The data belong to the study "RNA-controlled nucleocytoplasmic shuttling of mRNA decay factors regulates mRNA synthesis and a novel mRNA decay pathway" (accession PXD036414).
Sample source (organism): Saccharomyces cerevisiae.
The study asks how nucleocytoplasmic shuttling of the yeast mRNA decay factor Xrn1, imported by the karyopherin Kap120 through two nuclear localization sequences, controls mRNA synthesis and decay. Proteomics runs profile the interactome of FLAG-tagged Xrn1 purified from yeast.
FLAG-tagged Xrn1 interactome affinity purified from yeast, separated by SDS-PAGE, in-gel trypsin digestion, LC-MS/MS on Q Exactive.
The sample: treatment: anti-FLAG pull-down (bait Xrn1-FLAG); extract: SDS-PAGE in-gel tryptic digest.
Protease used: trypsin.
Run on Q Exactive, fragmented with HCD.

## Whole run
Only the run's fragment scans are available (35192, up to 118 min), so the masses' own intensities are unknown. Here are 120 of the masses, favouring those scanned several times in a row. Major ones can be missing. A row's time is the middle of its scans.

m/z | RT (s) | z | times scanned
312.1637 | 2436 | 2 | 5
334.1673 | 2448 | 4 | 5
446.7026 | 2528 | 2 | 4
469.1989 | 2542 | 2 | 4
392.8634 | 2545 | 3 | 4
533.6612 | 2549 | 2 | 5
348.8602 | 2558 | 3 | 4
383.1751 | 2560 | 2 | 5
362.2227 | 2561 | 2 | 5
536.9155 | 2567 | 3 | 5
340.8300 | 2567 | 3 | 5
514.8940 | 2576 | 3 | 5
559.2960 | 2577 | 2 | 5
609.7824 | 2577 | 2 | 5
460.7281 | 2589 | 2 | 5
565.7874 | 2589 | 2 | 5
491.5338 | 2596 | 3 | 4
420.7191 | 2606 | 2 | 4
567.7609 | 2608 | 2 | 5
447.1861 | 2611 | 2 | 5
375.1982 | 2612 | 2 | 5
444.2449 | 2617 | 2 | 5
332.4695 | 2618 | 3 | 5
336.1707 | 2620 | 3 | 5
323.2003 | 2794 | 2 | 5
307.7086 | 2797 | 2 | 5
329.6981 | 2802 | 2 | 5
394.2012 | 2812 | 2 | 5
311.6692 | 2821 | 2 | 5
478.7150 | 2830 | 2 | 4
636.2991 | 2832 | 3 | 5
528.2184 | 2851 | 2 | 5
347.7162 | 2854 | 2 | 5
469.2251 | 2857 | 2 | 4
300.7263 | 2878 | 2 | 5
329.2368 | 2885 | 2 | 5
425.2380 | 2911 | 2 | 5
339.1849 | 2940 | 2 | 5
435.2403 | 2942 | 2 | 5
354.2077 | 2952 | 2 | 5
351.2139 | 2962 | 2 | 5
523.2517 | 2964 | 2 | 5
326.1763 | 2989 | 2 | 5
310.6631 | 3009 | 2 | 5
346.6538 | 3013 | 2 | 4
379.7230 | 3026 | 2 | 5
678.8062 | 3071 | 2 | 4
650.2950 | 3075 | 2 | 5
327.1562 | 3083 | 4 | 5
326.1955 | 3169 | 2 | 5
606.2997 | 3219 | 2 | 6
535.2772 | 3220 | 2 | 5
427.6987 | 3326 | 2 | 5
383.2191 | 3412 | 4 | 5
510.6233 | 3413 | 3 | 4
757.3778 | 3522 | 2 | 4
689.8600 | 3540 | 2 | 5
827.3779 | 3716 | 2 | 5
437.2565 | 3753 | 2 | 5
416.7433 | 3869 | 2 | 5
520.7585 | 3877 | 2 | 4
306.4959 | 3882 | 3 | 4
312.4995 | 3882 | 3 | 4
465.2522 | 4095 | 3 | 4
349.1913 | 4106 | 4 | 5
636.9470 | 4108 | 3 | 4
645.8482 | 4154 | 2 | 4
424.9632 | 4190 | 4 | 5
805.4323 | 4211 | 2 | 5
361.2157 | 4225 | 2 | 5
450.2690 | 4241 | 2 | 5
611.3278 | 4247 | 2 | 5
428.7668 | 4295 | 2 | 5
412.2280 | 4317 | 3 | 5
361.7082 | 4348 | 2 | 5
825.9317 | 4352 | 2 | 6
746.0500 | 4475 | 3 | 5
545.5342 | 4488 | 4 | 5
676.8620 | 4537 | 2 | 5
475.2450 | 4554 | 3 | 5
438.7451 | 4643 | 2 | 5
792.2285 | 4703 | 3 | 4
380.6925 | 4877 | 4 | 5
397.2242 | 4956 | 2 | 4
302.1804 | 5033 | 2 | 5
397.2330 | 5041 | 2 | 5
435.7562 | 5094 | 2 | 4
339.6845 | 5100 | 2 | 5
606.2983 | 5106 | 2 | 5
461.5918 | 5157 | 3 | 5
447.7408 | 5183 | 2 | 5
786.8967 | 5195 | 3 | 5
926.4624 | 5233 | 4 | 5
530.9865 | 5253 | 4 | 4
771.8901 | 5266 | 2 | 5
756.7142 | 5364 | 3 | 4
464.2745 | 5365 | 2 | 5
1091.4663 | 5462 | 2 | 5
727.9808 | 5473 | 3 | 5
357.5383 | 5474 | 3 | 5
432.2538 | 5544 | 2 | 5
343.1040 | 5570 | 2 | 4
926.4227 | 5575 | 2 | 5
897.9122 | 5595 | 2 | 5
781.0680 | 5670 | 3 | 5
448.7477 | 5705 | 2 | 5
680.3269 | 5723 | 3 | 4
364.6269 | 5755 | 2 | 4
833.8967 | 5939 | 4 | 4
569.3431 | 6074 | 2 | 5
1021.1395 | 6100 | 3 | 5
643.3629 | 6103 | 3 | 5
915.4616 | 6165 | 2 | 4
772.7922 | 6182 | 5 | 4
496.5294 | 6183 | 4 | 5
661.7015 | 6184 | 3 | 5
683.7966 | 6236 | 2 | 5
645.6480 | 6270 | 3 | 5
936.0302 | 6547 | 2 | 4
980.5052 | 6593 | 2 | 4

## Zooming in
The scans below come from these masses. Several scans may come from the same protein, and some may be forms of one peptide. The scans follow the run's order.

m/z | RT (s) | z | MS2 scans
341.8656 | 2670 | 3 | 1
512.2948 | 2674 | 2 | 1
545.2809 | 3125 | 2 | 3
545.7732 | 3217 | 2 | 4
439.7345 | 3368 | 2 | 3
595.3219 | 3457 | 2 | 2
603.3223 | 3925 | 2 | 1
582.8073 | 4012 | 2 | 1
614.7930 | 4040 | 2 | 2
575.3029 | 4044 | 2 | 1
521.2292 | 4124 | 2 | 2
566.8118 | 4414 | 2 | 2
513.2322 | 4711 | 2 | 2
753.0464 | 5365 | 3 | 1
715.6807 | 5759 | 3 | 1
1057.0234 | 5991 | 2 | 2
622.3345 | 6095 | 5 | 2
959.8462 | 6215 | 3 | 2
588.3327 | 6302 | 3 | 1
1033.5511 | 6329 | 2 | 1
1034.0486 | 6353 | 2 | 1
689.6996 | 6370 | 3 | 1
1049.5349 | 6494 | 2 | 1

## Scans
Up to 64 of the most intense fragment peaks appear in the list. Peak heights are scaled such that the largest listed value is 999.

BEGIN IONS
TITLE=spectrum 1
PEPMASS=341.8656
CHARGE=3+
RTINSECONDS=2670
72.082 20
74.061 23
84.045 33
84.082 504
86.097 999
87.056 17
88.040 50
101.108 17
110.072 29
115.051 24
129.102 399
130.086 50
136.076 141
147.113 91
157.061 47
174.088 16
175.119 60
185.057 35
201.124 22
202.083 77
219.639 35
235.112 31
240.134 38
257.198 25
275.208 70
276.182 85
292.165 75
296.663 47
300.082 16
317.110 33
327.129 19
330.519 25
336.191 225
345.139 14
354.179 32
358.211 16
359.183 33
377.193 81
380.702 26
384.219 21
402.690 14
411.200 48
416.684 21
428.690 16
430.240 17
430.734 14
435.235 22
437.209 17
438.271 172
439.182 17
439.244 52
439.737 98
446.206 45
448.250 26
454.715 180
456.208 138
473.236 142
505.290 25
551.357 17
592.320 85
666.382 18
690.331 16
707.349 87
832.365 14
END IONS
Peak annotations: immonium L/I at 86.097; immonium K-NH3 at 84.082; y1-H2O at 129.102; parent-NH3^3+ at 336.191; y3 at 438.271; b4 at 473.236; immonium Y at 136.076; b4-NH3 at 456.208; y7-NH3^2+ at 439.737; y1 at 147.113; y4^2+ at 276.182; int YK at 292.165; y2 at 275.208; b7^2+ at 439.244; y1-NH3 at 130.086; immonium D at 88.040; b2-NH3 at 240.134; y3^2+ at 219.639; immonium Q-NH3 at 84.045; y7^2+ at 448.250; y2-H2O at 257.198; y1^2+ at 74.061; y6^2+ at 384.219; int QTD-H2O at 327.129; y5 at 666.382; a1 at 101.108; y4 at 551.357; b7-H2O^2+ at 430.240; b3 at 358.211; b7-NH3^2+ at 430.734; int QTD at 345.139
Top hit: KQTDIYKK [99%]

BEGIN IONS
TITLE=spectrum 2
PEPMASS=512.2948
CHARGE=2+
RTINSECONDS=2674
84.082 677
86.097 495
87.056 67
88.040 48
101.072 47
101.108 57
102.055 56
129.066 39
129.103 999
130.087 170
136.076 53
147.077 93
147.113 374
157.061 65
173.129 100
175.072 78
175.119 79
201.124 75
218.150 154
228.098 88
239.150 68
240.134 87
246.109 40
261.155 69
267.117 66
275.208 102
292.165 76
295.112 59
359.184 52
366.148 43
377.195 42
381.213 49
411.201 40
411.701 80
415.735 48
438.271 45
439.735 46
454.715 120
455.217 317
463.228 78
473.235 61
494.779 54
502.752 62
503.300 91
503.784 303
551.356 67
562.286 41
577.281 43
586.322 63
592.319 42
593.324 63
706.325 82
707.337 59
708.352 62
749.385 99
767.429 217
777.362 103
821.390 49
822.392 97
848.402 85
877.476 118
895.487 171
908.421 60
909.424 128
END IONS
The same neutral mass as scan 1, in a different charge state and at about the same time. The peaks in common include that scan's b4, y1, y2, y3 and y4.
Peak annotations: y1-H2O at 129.103; immonium K-NH3 at 84.082; immonium L/I at 86.097; y1 at 147.113; parent-NH3^2+ at 503.784; y6 at 767.429; y7 at 895.487; y1-NH3 at 130.087; b7 at 877.476; y2 at 275.208; b6 at 749.385; b2-NH3 at 240.134; b2-H2O at 239.150; y4 at 551.356; b5 at 586.322; b4 at 473.235; a1 at 101.108; immonium Y at 136.076; immonium D at 88.040; immonium Q at 101.072; y7-NH3^2+ at 439.735; y3 at 438.271
Top hit: KQTDIYKK [99%]

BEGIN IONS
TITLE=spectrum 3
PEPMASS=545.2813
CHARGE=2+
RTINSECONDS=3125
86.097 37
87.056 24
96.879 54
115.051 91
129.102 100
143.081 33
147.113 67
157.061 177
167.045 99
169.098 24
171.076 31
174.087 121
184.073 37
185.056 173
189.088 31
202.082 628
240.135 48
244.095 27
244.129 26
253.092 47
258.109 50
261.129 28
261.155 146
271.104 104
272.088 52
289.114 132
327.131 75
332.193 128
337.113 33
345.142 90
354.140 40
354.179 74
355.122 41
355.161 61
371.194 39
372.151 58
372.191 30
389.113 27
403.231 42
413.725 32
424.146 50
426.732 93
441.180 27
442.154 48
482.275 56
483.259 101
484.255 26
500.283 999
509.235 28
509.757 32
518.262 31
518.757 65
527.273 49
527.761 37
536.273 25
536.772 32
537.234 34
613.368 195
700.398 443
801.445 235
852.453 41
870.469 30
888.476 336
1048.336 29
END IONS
Peak annotations: y5 at 500.283; b2 at 202.082; y7 at 700.398; y9 at 888.476; y8 at 801.445; y6 at 613.368; b2-NH3 at 185.056; y2 at 261.155; b3 at 289.114; y3 at 332.193; a2 at 174.087; b3-H2O at 271.104; y5-NH3 at 483.259; y1-H2O at 129.102; int PAAN at 354.179; y1 at 147.113; b4-H2O at 372.151; b3-NH3 at 272.088; int PAA at 240.135; y4 at 403.231; b2-H2O at 184.073; immonium L/I at 86.097; int AA at 143.081; parent-NH3^2+ at 536.772; int ST at 189.088; int ST-H2O at 171.076; y9-H2O at 870.469; y2-NH3 at 244.129; parent-H2O^2+ at 536.273; int PA at 169.098; immonium N at 87.056
Top hit: SNSTSLPAANK [99%]

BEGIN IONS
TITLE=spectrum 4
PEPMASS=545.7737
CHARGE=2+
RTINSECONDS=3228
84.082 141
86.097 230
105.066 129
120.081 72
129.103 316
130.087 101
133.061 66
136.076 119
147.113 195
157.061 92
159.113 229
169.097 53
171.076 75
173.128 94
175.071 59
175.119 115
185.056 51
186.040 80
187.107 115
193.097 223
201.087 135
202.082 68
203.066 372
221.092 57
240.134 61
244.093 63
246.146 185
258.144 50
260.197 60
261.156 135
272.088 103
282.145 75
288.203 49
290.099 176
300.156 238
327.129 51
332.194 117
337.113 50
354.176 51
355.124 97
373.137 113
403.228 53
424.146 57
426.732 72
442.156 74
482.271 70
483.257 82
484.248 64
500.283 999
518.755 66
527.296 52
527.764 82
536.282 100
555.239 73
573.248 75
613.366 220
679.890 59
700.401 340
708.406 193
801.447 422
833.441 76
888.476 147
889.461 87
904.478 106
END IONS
Relative to scan 3, the neutral mass is about 0.98 Da heavier. The peaks in common include scan 3's y2, y3, y4, y5, y6, y7, y8 and y9. Moved by the same mass: that scan's b2 to 203.066, b3 to 290.099.
Peak annotations: y5 at 500.283; y8 at 801.447; b2 at 203.066; y7 at 700.401; y1-H2O at 129.103; immonium L/I at 86.097; y6 at 613.366; y1 at 147.113; b3 at 290.099; y9 at 888.476; immonium K-NH3 at 84.082; y2 at 261.156; y3 at 332.194; b4-H2O at 373.137; b3-H2O at 272.088; y1-NH3 at 130.087; y5-NH3 at 483.257; b2-NH3 at 186.040; b6-H2O at 573.248; int PAA at 240.134; a2 at 175.071; int PA at 169.097; y4 at 403.228; b2-H2O at 185.056; int PAAN at 354.176
Top hit: SN[Deamidated]STSLPAANK [85%]

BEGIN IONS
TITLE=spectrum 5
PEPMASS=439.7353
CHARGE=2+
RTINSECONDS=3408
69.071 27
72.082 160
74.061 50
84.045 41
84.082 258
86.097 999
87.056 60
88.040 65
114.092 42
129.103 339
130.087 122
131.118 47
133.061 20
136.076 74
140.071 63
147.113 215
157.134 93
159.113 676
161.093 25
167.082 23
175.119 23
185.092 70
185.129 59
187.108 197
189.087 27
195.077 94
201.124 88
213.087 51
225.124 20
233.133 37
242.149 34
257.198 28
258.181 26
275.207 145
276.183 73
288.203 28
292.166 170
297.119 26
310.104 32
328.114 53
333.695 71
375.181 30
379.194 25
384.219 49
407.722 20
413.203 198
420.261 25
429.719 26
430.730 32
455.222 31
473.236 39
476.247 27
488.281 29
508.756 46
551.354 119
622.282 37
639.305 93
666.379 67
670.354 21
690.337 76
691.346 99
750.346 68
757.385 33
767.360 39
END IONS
Relative to scan 1, the neutral mass is about 145.12 Da lighter. Shared peaks include that scan's y1, y2, y4, y4^2+, y5 and y6^2+. Shifted by that mass: that scan's b3 to 213.087 (b2 here), b4 to 328.114 (b3 here).
Peak annotations: immonium L/I at 86.097; y1-H2O at 129.103; immonium K-NH3 at 84.082; y1 at 147.113; y2 at 275.207; y1-NH3 at 130.087; y4 at 551.354; b2-H2O at 195.077; immonium Y at 136.076; y4^2+ at 276.183; y5^2+ at 333.695; a2 at 185.092; y5 at 666.379; immonium D at 88.040; b3 at 328.114; b2 at 213.087; immonium T at 74.061; y6^2+ at 384.219; a1 at 84.045; parent-H2O^2+ at 430.730; b3-H2O at 310.104; y2-H2O at 257.198; y2-NH3 at 258.181; y3-H2O at 420.261
Top hit: [Gln->pyro-Glu]-QTDIYKK [98%]

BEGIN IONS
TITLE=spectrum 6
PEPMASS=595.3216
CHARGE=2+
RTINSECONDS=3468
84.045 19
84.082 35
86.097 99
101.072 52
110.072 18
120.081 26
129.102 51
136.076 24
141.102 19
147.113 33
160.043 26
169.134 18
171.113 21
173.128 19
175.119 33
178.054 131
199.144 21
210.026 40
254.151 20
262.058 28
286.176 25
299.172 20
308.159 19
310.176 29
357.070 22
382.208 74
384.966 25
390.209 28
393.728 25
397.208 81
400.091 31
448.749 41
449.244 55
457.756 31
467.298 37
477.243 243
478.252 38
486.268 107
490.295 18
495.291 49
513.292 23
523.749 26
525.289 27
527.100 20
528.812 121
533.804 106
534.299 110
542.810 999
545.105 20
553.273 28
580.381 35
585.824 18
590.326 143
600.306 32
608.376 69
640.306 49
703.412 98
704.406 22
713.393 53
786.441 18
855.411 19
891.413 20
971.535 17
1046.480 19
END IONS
Peak annotations: y4 at 477.243; y5 at 590.326; immonium L/I at 86.097; y6 at 703.412; b6 at 713.393; immonium Q at 101.072; y1 at 175.119; y3 at 390.209; b2 at 171.113; b3 at 299.172; immonium Q-NH3 at 84.045
Top hit: LGQM[Carbamidomethyl]IISQSR [70%]

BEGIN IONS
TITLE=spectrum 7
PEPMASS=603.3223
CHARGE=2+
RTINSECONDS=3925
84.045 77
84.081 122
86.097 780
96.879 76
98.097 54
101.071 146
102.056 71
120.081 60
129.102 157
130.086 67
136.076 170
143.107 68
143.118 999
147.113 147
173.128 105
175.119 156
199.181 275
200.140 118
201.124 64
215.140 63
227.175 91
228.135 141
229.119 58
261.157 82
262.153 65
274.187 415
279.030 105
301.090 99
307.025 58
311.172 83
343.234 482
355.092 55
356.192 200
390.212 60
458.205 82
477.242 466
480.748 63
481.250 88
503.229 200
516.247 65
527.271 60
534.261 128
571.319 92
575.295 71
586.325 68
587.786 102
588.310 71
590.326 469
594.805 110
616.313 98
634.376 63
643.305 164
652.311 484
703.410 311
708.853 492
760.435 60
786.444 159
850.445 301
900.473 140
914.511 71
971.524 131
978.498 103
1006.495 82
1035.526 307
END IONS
Peak annotations: a1 at 143.118; immonium L/I at 86.097; y5 at 590.326; y4 at 477.242; y6 at 703.410; y9 at 1035.526; y7 at 850.445; int II-CO at 199.181; b3 at 356.192; b4 at 503.229; y7-CH4SO at 786.444; y1 at 175.119; immonium Q at 101.071; b2 at 228.135; y9-CH4SO at 971.524; a2 at 200.140; parent-NH3^2+ at 594.805; int IS-CO at 173.128; y8 at 978.498; b5 at 616.313; parent-CH4SO^2+ at 571.319; int II at 227.175; immonium Q-NH3 at 84.045; y8-CH4SO at 914.511; y2 at 262.153; int IS at 201.124; y8-H2O^2+ at 480.748; y3 at 390.212
Top hit: [Carbamidomethyl]-LGQM[Oxidation]IISQSR [85%]

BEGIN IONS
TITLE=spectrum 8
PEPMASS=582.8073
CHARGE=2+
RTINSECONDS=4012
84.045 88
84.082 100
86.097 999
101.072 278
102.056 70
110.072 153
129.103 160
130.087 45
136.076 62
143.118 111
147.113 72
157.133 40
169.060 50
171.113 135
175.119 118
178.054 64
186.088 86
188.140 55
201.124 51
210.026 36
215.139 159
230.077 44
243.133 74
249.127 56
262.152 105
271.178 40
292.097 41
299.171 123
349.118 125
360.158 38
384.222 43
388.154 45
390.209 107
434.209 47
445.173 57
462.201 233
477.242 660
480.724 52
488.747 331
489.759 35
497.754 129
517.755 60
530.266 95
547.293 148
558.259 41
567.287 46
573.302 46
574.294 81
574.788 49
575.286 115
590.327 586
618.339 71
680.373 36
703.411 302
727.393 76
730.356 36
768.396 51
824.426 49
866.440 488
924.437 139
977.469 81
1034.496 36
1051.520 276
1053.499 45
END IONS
Against scan 7, the neutral mass is about 41.03 Da lighter. Shared peaks include scan 7's y1, y2, y3, y4, y5 and y6. Moved by the same mass: that scan's b4 to 462.201, b5 to 575.286.
Peak annotations: immonium L/I at 86.097; y4 at 477.242; y5 at 590.327; y7 at 866.440; y8-H2O^2+ at 488.747; y6 at 703.411; immonium Q at 101.072; y9 at 1051.520; b4 at 462.201; a5 at 547.293; b2 at 171.113; y8^2+ at 497.754; int GQM[Dioxidation] at 349.118; b3 at 299.171; y1 at 175.119; b5 at 575.286; a2 at 143.118; y3 at 390.209; y2 at 262.152; immonium Q-NH3 at 84.045; int GQ at 186.088; y8-NH3 at 977.469; parent-NH3^2+ at 574.294; y9-NH3^2+ at 517.755; b4-NH3 at 445.173; int IS at 201.124; a4 at 434.209; y5-NH3 at 573.302; int QM[Dioxidation] at 292.097; b5-NH3 at 558.259; a3 at 271.178; y9-NH3 at 1034.496
Top hit: LGQM[Dioxidation]IISQSR [90%]

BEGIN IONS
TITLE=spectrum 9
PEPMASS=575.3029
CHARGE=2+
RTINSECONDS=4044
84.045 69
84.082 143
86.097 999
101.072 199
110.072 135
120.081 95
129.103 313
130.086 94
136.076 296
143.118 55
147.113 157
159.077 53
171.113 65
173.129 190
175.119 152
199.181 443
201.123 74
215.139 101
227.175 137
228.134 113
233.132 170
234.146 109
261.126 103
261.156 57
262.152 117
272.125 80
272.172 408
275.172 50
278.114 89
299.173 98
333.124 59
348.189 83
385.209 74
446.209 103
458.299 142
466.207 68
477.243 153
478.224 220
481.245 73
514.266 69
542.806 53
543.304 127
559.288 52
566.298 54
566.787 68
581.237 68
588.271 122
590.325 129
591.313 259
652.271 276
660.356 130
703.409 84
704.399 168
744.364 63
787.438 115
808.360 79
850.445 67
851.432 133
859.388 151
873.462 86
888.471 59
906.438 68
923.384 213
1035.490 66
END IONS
Against scan 8, this peptide measures about 15.01 Da lighter. Recurring here: that scan's b2, b3, y1 and y2. Shifted by that mass: that scan's y7 to 851.432.
Peak annotations: immonium L/I at 86.097; y5 at 591.313; y4 at 478.224; immonium Q at 101.072; y6 at 704.399; y1 at 175.119; y7 at 851.432; parent-CH4SO^2+ at 543.304; y2 at 262.152; y7-CH4SO at 787.438; b4 at 446.209; b3 at 299.173; y8-H2O^2+ at 481.245; immonium Q-NH3 at 84.045; parent-NH3^2+ at 566.787; b2 at 171.113; int GQM[Oxidation] at 333.124; a2 at 143.118; parent-H2O^2+ at 566.298; b5 at 559.288
Top hit: LGQM[Oxidation]IISQ[Deamidated]SR [90%]

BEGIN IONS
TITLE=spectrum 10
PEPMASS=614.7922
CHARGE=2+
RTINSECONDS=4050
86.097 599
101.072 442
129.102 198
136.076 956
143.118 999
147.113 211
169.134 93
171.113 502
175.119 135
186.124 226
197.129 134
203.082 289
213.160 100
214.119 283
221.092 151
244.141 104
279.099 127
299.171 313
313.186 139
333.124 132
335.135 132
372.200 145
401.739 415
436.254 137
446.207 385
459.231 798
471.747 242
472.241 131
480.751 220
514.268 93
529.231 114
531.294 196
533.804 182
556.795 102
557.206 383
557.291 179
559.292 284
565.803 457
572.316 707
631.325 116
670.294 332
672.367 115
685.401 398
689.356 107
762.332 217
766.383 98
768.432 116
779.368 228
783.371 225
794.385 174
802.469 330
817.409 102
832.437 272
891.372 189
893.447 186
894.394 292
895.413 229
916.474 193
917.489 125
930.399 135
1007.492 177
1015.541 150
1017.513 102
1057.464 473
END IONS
Against scan 9, this peptide measures about 78.98 Da heavier. The peaks in common include that scan's b2, b3, b4, b5 and y1. Moved by the same mass: that scan's y4 to 557.206, y5 to 670.294, y6 to 783.371, y7 to 930.399.
Peak annotations: a2 at 143.118; y4-H3PO4 at 459.231; y5-H3PO4 at 572.316; immonium L/I at 86.097; b2 at 171.113; parent-H3PO4^2+ at 565.803; immonium Q at 101.072; y6-H3PO4 at 685.401; b4 at 446.207; y4 at 557.206; y5 at 670.294; b3 at 299.171; b5 at 559.292; y7-H3PO4 at 832.437; y6 at 783.371; y8-H3PO4^2+ at 480.751; a5 at 531.294; y3-H3PO4 at 372.200; y1 at 175.119; y7 at 930.399; int GQM[Oxidation] at 333.124; b6 at 672.367; y2-H3PO4 at 244.141; y9-H3PO4 at 1017.513
Top hit: LGQM[Oxidation]IISQS[Phospho]R [98%]

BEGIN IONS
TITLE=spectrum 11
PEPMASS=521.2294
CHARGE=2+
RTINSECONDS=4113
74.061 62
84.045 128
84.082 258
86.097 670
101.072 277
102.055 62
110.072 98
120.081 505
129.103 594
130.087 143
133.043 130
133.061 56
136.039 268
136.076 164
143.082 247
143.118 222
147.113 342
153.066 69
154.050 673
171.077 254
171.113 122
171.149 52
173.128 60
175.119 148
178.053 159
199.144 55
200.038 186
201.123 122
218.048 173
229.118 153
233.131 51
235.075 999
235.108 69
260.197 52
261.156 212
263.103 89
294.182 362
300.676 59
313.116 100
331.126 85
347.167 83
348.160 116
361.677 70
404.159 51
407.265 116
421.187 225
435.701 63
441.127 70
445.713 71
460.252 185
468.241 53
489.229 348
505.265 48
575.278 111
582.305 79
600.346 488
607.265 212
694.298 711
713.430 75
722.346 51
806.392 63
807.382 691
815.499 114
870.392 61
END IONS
Peak annotations: b2 at 235.075; y5 at 694.298; y6 at 807.382; immonium L/I at 86.097; y1-H2O at 129.103; parent-CH4SO^2+ at 489.229; y1 at 147.113; immonium K-NH3 at 84.082; b2-CH4SO at 171.077; y3 at 421.187; y4 at 607.265; y2 at 261.156; y1-NH3 at 130.087; immonium C(cam) at 133.043; b3 at 348.160; y3-NH3 at 404.159
Top hit: SM[Oxidation]ISWC[Carbamidomethyl]NK [99%]

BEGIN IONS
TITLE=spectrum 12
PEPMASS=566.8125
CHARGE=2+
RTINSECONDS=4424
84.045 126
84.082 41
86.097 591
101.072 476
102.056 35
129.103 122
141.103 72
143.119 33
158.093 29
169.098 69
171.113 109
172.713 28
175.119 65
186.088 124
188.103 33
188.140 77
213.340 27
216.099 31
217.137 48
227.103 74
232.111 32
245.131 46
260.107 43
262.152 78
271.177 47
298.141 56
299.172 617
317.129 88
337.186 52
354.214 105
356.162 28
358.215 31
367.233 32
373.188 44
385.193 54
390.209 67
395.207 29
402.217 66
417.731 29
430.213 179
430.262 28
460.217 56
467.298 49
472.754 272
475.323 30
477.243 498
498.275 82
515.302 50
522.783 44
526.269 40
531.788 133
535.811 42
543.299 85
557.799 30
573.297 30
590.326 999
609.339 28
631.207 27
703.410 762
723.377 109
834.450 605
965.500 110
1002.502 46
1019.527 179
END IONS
Compared with scan 8, the neutral mass is about 31.99 Da lighter. Recurring here: that scan's b2, b3, y1, y2, y3, y4, y5 and y6. Shifted by that mass: that scan's b4 to 430.213, b5 to 543.299, y7 to 834.450, y9 to 1019.527.
Peak annotations: y5 at 590.326; y6 at 703.410; b3 at 299.172; y7 at 834.450; immonium L/I at 86.097; y4 at 477.243; immonium Q at 101.072; y8-H2O^2+ at 472.754; b4 at 430.213; y9 at 1019.527; immonium Q-NH3 at 84.045; int GQ at 186.088; b2 at 171.113; int GQM at 317.129; b5 at 543.299; y2 at 262.152; y3 at 390.209; a4 at 402.217; y1 at 175.119; y4-NH3 at 460.217; a5 at 515.302; int MI-CO at 217.137; a3 at 271.177; y9-NH3 at 1002.502; int MI at 245.131; y3-NH3 at 373.188; int QM at 260.107; b5-NH3 at 526.269; int SQ-CO at 188.103; a2 at 143.119; int QM-CO at 232.111; int MII at 358.215; int SQ at 216.099; y5-NH3 at 573.297; y1-NH3 at 158.093; y7^2+ at 417.731
Top hit: LGQMIISQSR [99%]
Likely interfering peptide: APEINTIGYR, charge 2, m/z 567.30; its peaks: b2 at 169.098; b3 at 298.141; y3 at 395.207; y5 at 609.339; y6 at 723.377

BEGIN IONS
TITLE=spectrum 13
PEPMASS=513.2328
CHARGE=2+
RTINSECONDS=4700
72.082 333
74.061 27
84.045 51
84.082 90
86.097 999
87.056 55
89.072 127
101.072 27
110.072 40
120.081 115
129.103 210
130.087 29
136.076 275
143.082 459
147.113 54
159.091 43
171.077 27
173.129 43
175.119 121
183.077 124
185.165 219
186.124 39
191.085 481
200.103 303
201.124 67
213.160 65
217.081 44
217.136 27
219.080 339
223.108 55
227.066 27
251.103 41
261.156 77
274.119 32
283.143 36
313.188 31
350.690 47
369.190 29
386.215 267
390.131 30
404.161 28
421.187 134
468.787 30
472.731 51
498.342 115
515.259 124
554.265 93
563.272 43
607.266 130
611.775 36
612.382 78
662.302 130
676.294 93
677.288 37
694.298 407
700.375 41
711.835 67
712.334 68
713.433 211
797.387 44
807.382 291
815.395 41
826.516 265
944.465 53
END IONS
Compared with scan 11, the neutral mass is about 15.99 Da lighter. Recurring here: scan 11's y1, y2, y3, y4, y5 and y6. Shifted by that mass: that scan's b2 to 219.080.
Peak annotations: immonium L/I at 86.097; a2 at 191.085; y5 at 694.298; b2 at 219.080; y6 at 807.382; y1-H2O at 129.103; y3 at 421.187; y4 at 607.266; y5-H2O at 676.294; immonium K-NH3 at 84.082; y2 at 261.156; immonium N at 87.056; y1 at 147.113; immonium W at 159.091; y1-NH3 at 130.087; y3-NH3 at 404.161
Top hit: SMISWC[Carbamidomethyl]NK [99%]

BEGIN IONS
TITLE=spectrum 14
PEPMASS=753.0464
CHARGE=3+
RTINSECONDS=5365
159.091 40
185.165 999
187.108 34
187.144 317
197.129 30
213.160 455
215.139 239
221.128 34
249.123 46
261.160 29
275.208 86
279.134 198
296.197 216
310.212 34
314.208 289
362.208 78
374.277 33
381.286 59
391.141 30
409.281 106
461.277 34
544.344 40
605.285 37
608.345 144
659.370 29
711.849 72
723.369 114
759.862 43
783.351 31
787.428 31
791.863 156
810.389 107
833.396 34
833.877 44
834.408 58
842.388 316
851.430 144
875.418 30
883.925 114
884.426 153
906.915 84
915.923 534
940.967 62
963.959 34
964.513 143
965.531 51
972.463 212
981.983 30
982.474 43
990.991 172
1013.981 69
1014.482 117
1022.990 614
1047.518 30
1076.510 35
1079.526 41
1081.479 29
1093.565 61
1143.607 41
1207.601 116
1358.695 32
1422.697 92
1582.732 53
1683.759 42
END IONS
Peak annotations: a2 at 185.165; y17^2+ at 1022.990; y15^2+ at 915.923; b2 at 213.160; int IT-CO at 187.144; y14^2+ at 842.388; b3 at 314.208; int IT at 215.139; b3-H2O at 296.197; y16^2+ at 972.463; y17-CH4SO^2+ at 990.991; y13^2+ at 791.863; y15-CH4SO^2+ M+1 at 884.426; y7 at 851.430; y5 at 608.345; y8 at 964.513; y17-NH3^2+ at 1014.482; y10 at 1207.601; y15-CH4SO^2+ at 883.925; y6 at 723.369; y14-CH4SO^2+ at 810.389; b4-H2O at 409.281; y12 at 1422.697; y2 at 275.208; y15-H2O^2+ at 906.915; int TLF at 362.208; y12^2+ at 711.849; y17-H2O^2+ at 1013.981; y9 at 1093.565; y7-NH3 at 834.408; y13 at 1582.732; int FT at 249.123; y14-NH3^2+ at 833.877; y13-CH4SO^2+ at 759.862; y14 at 1683.759; y18^2+ at 1079.526; y10-CH4SO at 1143.607; y5-CH4SO at 544.344; int FT-CO at 221.128; y16-NH3^2+ at 963.959; y3 at 374.277; y12-CH4SO at 1358.695; y7-CH4SO at 787.428; y13-NH3^2+ at 783.351; int IT-H2O at 197.129; y4^2+ at 261.160; y6-CH4SO at 659.370
Top hit: VITLFTC[Carbamidomethyl]SQNELQDSM[Oxidation]VKK [99%]

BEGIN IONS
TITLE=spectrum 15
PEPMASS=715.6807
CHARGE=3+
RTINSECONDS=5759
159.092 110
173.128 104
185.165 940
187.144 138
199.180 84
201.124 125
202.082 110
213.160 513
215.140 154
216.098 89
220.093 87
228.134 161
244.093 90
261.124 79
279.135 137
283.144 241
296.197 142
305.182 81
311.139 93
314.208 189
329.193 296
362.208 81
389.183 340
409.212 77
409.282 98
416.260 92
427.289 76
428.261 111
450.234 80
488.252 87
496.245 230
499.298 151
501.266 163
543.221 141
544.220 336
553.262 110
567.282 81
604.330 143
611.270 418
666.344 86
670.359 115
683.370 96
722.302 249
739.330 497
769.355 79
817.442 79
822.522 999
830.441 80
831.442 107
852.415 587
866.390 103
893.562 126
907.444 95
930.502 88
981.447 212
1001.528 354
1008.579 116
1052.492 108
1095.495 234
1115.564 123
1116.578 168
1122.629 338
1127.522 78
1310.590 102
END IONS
Relative to scan 14, the neutral mass is about 112.10 Da lighter. The peaks in common include that scan's b2 and b3. Moved by the same mass: scan 14's y5 to 496.245 (y4 here), y6 to 611.270 (y5 here), y7 to 739.330 (y6 here), y8 to 852.415 (y7 here), y9 to 981.447 (y8 here).
Peak annotations: a2 at 185.165; y7 at 852.415; b2 at 213.160; y6 at 739.330; y5 at 611.270; y6-NH3 at 722.302; y9 at 1095.495; y4 at 496.245; y8 at 981.447; b3 at 314.208; b3-H2O at 296.197; y11 at 1310.590; b4-H2O at 409.282; int TLF at 362.208; y3 at 409.212; b4 at 427.289
Top hit: VITLFTC[Carbamidomethyl]SQNELQDSM[Dioxidation]VK [90%]

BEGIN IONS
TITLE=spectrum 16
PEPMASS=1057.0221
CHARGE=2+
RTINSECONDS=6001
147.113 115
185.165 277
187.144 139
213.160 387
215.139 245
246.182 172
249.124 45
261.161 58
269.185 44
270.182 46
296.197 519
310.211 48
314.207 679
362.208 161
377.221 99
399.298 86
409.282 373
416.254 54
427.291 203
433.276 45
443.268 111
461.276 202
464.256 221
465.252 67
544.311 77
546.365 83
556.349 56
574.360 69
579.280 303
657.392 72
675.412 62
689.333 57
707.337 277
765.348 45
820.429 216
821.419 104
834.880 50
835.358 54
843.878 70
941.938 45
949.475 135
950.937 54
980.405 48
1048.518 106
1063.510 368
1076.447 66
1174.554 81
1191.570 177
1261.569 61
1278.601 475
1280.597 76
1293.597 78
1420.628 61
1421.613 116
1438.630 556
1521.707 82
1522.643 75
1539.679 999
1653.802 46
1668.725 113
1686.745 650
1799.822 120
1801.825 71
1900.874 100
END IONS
Compared with scan 15, the neutral mass is about 31.99 Da lighter. Recurring here: scan 15's b2, b3 and b4. Moved by the same mass: scan 15's y3 to 377.221, y4 to 464.256, y5 to 579.280, y6 to 707.337, y7 to 820.429.
Peak annotations: y13 at 1539.679; b3 at 314.207; y14 at 1686.745; y12 at 1438.630; b3-H2O at 296.197; y11 at 1278.601; b2 at 213.160; b4-H2O at 409.282; y9 at 1063.510; y5 at 579.280; y6 at 707.337; a2 at 185.165; int IT at 215.139; y4 at 464.256; y7 at 820.429; b4 at 427.291; y10 at 1191.570; y2 at 246.182; int TLF at 362.208; int IT-CO at 187.144; y8 at 949.475; y15 at 1799.822; y12-NH3 at 1421.613; y1 at 147.113; y14-H2O at 1668.725; y16 at 1900.874; y3 at 377.221; a4 at 399.298; a5 at 546.365; y13-NH3 at 1522.643; b6-H2O at 657.392; y14^2+ at 843.878; b5 at 574.360; b6 at 675.412; y12-H2O at 1420.628; y11-NH3 at 1261.569; int LF at 261.161; y6-H2O at 689.333; b5-H2O at 556.349; y16^2+ at 950.937; y14-NH3^2+ at 835.358; y14-H2O^2+ at 834.880; y16-H2O^2+ at 941.938; int FT at 249.124
Top hit: VITLFTC[Carbamidomethyl]SQNELQDSMVK [99%]

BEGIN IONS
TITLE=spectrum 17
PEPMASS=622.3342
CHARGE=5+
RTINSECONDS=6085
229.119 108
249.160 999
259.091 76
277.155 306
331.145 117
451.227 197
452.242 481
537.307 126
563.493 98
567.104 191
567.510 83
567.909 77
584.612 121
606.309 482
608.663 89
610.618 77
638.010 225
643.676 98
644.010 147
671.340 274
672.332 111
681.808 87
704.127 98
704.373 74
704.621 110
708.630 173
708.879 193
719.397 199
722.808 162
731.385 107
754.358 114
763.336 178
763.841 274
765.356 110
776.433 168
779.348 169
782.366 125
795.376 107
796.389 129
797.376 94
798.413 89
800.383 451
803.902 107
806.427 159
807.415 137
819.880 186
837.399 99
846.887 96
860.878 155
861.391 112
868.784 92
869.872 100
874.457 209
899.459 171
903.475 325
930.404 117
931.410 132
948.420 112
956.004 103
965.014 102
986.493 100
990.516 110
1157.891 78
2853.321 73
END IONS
Peak annotations: none
Top hit: not identified

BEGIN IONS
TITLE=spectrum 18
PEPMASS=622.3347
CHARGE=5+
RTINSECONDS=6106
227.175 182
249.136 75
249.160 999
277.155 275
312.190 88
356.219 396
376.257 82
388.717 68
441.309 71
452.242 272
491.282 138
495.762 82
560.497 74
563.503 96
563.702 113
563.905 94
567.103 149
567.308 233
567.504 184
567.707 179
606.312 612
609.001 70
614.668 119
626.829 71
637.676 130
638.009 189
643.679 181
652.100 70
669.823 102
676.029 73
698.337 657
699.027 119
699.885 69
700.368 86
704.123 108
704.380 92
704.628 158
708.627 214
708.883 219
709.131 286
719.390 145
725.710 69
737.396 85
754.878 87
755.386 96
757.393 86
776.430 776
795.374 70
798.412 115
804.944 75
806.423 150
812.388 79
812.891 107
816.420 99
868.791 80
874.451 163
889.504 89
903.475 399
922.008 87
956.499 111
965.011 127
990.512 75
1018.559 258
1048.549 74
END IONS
Peak annotations: a2 at 249.160; y5 at 606.312; y8 at 903.475; b2 at 277.155; y8^2+ at 452.242; y26^5+ M+1 at 567.308; y26^5+ M+2 at 567.504; y26^5+ M+3 at 567.707; y24^3+ at 874.451; y7 at 806.423; y26^5+ at 567.103; y6 at 719.390; y4 at 491.282; y15-H2O^2+ at 798.412; int PIT at 312.190; y9^2+ at 495.762; y3 at 376.257; y9 at 990.512
Top hit: YLPITQSLNITHLIHSATNSPSIN[Deamidated]DKTK [85%]

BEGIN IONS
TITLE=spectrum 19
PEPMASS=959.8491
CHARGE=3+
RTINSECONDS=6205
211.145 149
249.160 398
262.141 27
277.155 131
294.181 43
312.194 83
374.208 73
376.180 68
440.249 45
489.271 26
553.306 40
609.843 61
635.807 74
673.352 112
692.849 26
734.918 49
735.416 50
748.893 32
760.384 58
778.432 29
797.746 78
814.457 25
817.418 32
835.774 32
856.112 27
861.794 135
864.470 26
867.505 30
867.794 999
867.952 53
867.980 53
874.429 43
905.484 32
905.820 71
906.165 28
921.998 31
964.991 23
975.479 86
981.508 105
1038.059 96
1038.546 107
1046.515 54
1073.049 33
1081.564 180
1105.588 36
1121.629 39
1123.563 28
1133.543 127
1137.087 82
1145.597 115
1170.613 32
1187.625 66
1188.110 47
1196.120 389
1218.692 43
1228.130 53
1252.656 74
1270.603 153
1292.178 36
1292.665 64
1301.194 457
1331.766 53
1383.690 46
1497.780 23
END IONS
Relative to scan 18, this peptide measures about 230.11 Da lighter. Shared peaks include scan 18's b2. Shifted by that mass: that scan's y6 to 489.271 (y4 here), y8 to 673.352 (y6 here), y9 to 760.384 (y7 here).
Peak annotations: y24^3+ at 867.794; y24^2+ at 1301.194; a2 at 249.160; y22^2+ at 1196.120; y20^2+ at 1081.564; y12 at 1270.603; int LP at 211.145; b2 at 277.155; y11 at 1133.543; y21^2+ at 1145.597; y6 at 673.352; y18^2+ at 981.508; y19^2+ at 1038.059; y9 at 975.479; int PIT at 312.194; y21-NH3^2+ at 1137.087; y12^2+ at 635.807; y23^2+ at 1252.656; b3 at 374.208; y25^3+ M+1 at 905.820; y3 at 376.180; y24-NH3^2+ at 1292.665; y7 at 760.384; y10 at 1046.515; y16^2+ at 867.952; y13 at 1383.690; int PITQ at 440.249; y8 at 874.429; int PIT-H2O at 294.181; y24-H2O^2+ at 1292.178; y20-NH3^2+ at 1073.049; y15^2+ at 817.418; y14^2+ at 748.893; y25^3+ at 905.484; y2 at 262.141; b15-NH3^2+ at 864.470; y4 at 489.271
Top hit: YLPITQSLNITHLIHSATNSPSINDK [90%]

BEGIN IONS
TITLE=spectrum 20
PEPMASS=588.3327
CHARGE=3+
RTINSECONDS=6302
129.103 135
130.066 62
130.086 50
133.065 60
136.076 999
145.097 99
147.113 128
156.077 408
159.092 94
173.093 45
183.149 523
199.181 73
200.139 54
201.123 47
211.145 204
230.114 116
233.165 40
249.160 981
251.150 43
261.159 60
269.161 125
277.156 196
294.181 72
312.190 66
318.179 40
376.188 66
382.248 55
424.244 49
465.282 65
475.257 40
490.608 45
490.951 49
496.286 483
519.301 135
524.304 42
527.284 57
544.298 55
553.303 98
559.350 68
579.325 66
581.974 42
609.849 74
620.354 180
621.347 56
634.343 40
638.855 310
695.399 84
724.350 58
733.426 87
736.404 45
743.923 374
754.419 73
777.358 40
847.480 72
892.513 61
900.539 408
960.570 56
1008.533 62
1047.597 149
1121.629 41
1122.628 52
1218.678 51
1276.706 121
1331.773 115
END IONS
Compared with scan 19, this peptide measures about 1114.55 Da lighter. Shared peaks include scan 19's b2. Shifted by that mass, divided by the ion's charge: that scan's y18^2+ to 424.244 (y7^2+ here), y22^2+ to 638.855 (y11^2+ here), y24^2+ to 743.923 (y13^2+ here), y24^3+ to 496.286 (y13^3+ here).
Peak annotations: immonium Y at 136.076; a2 at 249.160; int LP-CO at 183.149; y13^3+ at 496.286; y1 at 156.077; y13^2+ at 743.923; y11^2+ at 638.855; int LP at 211.145; b2 at 277.156; y5 at 620.354; y9 at 1047.597; y4 at 519.301; y2 at 269.161; y11 at 1276.706; int TQ at 230.114; y12^2+ at 695.399; y7 at 847.480; int PIT-H2O at 294.181; int PIT at 312.190; y10-H2O^2+ at 579.325; int ITHL at 465.282; int PITQS at 527.284; y8 at 960.570; y3 at 382.248; y7^2+ at 424.244; int SL at 201.123; y2-H2O at 251.150; y9^2+ at 524.304
Top hit: YLPITQSLNITHLIH [99%]

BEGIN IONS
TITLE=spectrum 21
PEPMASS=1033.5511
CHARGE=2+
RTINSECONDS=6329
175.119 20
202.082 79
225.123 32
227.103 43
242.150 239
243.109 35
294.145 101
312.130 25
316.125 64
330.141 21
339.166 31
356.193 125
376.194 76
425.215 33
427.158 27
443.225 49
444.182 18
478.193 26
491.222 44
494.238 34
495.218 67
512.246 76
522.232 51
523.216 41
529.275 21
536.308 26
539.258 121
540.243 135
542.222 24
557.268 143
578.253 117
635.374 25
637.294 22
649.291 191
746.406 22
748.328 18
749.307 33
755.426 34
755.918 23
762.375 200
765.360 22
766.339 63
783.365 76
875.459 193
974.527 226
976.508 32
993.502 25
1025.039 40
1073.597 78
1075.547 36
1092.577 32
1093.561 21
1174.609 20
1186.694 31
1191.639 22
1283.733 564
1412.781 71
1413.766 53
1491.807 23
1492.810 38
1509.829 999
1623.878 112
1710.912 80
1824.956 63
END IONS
Peak annotations: y14 at 1509.829; y12 at 1283.733; b2 at 242.150; y9 at 974.527; y7 at 762.375; y8 at 875.459; y6 at 649.291; b5 at 557.268; b5-NH3 at 540.243; b3 at 356.193; b5-H2O at 539.258; y5 at 578.253; y15 at 1623.878; y16 at 1710.912; int NS at 202.082; y10 at 1073.597; b7 at 783.365; y3 at 376.194; y13 at 1412.781; int NSN at 316.125; b7-NH3 at 766.339; y17 at 1824.956; b4 at 443.225; y4 at 491.222; int PE at 227.103; parent-NH3^2+ at 1025.039; y14-NH3 at 1492.810; b10-NH3 at 1075.547; int QN at 243.109; b4-H2O at 425.215; b10 at 1092.577; b2-NH3 at 225.123; b3-NH3 at 339.166; int PEPLV at 536.308; int QNS-H2O at 312.130; int PEPLVV at 635.374; b9 at 993.502; y14-H2O at 1491.807; b6-NH3 at 637.294; b11 at 1191.639; b7-H2O at 765.360; y14-H2O^2+ at 746.406; a5 at 529.275; int QNS at 330.141; y1 at 175.119; b11-NH3 at 1174.609; int QNSN at 444.182
Top hit: LQNSNPEPLVVILASDSNR [99%]

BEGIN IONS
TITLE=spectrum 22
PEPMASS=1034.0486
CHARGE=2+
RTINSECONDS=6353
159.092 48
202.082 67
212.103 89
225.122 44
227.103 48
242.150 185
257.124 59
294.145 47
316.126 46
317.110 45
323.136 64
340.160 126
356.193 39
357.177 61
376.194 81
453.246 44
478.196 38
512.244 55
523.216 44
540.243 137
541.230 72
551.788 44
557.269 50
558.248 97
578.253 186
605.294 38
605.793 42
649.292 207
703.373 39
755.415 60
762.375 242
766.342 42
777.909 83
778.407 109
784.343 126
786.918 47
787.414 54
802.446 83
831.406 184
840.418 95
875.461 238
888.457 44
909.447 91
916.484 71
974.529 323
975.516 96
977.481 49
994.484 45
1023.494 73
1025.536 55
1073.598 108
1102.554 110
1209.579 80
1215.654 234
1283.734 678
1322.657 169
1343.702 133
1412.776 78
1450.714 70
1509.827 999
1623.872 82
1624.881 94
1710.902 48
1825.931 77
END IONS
Relative to scan 21, the neutral mass is about 1.00 Da heavier. The peaks in common include scan 21's y8, y9, y10, y12, y13, y14, y15 and y16. Moved by the same mass: scan 21's b7 to 784.343, b9 to 994.484, y17 to 1825.931.
Peak annotations: y14 at 1509.827; y12 at 1283.734; y9 at 974.529; y7 at 762.375; y8 at 875.461; y6 at 649.292; y5 at 578.253; b2 at 242.150; b5-H2O at 540.243; b7 at 784.343; y10 at 1073.598; b5 at 558.248; y15 M+1 at 1624.881; int NP at 212.103; y15 at 1623.872; y3 at 376.194; y13 at 1412.776; y17 at 1825.931; b5-NH3 at 541.230; int SN at 202.082; b3 at 357.177; y14^2+ at 755.415; parent-NH3^2+ at 1025.536; int PE at 227.103; y16 at 1710.902; b9 at 994.484; int N[Deamidated]SN at 317.110; b2-NH3 at 225.122; b7-H2O at 766.342
Top hit: LQN[Deamidated]SNPEPLVVILASDSNR [90%]

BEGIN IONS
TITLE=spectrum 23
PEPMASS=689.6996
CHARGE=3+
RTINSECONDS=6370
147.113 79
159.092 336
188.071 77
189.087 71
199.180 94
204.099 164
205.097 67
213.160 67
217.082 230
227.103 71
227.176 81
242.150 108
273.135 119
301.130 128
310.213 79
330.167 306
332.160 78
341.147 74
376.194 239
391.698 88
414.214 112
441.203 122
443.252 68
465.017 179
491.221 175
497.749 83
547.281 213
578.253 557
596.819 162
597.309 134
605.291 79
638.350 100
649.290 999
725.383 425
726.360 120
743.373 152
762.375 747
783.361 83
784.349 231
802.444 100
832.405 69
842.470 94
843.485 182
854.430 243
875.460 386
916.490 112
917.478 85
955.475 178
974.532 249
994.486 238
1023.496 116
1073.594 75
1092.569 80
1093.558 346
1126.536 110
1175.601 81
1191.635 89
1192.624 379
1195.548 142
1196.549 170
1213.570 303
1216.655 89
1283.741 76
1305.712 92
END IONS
Peak annotations: y6 at 649.290; y7 at 762.375; y5 at 578.253; y8 at 875.460; b11 at 1192.624; b10 at 1093.558; y9 at 974.532; y3 at 376.194; b9 at 994.486; b7 at 784.349; y4 at 491.221; b2 at 242.150; int IL-CO at 199.180; b12 at 1305.712; b11-NH3 at 1175.601; int IL at 227.176; int PLV at 310.213; y12 at 1283.741; y10 at 1073.594; int PE at 227.103; int LV at 213.160
Top hit: LQNSN[Deamidated]PEPLVVILASDSNR [45%] / LQN[Deamidated]SNPEPLVVILASDSNR [45%]
Same sequence; the site is what is uncertain.

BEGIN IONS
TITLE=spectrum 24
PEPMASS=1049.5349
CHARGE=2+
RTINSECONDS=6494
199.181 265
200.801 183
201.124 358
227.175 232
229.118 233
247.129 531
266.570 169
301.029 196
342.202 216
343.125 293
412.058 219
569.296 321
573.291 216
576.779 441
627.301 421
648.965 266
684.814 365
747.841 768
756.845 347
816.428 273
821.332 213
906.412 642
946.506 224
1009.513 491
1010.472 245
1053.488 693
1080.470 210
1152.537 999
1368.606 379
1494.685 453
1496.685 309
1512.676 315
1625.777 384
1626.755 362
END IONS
Peak annotations: b9 at 1152.537; b13-H2O^2+ at 747.841; b8 at 1053.488; b7 at 906.412; y2 at 247.129; b13-H2O at 1494.685; b9^2+ at 576.779; b10^2+ at 627.301; b14 at 1625.777; b11 at 1368.606; b11^2+ at 684.814; int VT at 201.124; b13^2+ at 756.845; b13 at 1512.676; int LL-CO at 199.181; y2-H2O at 229.118; int LL at 227.175; y9 at 946.506; y3-H2O at 342.202
Top hit: KFQNC[Carbamidomethyl]DLFVTDGSLLLDL [90%]

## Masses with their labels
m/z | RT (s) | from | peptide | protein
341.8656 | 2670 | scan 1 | KQTDIYKK | EDC3
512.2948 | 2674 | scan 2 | KQTDIYKK | EDC3
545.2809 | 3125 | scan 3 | SNSTSLPAANK | EDC3
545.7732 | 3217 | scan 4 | SN[Deamidated]STSLPAANK | EDC3
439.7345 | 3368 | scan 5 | [Gln->pyro-Glu]-QTDIYKK | EDC3
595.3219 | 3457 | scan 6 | LGQM[Carbamidomethyl]IISQSR (uncertain) | EDC3, if the peptide is right
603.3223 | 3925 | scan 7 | [Carbamidomethyl]-LGQM[Oxidation]IISQSR | EDC3
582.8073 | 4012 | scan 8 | LGQM[Dioxidation]IISQSR | EDC3
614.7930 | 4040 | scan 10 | LGQM[Oxidation]IISQS[Phospho]R | EDC3
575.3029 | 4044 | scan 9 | LGQM[Oxidation]IISQ[Deamidated]SR | EDC3
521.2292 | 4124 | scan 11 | SM[Oxidation]ISWC[Carbamidomethyl]NK | EDC3
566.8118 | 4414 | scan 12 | LGQMIISQSR | EDC3
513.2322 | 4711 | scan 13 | SMISWC[Carbamidomethyl]NK | EDC3
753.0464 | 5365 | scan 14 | VITLFTC[Carbamidomethyl]SQNELQDSM[Oxidation]VKK | EDC3
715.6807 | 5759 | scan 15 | VITLFTC[Carbamidomethyl]SQNELQDSM[Dioxidation]VK | EDC3
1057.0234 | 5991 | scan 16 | VITLFTC[Carbamidomethyl]SQNELQDSMVK | EDC3
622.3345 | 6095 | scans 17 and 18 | YLPITQSLNITHLIHSATNSPSIN[Deamidated]DKTK | EDC3
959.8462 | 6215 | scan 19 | YLPITQSLNITHLIHSATNSPSINDK | EDC3
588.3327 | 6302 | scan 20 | YLPITQSLNITHLIH | EDC3
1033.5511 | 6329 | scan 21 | LQNSNPEPLVVILASDSNR | EDC3
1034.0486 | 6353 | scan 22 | LQN[Deamidated]SNPEPLVVILASDSNR | EDC3
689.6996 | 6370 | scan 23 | LQNSN[Deamidated]PEPLVVILASDSNR (site uncertain) | EDC3
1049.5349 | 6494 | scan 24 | KFQNC[Carbamidomethyl]DLFVTDGSLLLDL | EDC3

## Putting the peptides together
- Scans 1, 2, 3, 4, 5, 7, 8, 9, 10, 11, 12, 13, 14, 15, 16, 18, 19, 20, 21, 22, 23 and 24: 12 peptides of Enhancer of mRNA-decapping protein 3 (EDC3, P39998). These scans cover residues 208-235, 249-269, 332-350, 370-395, 448-455 and 534-551 of its 551 residues. Scan 6 may belong here too.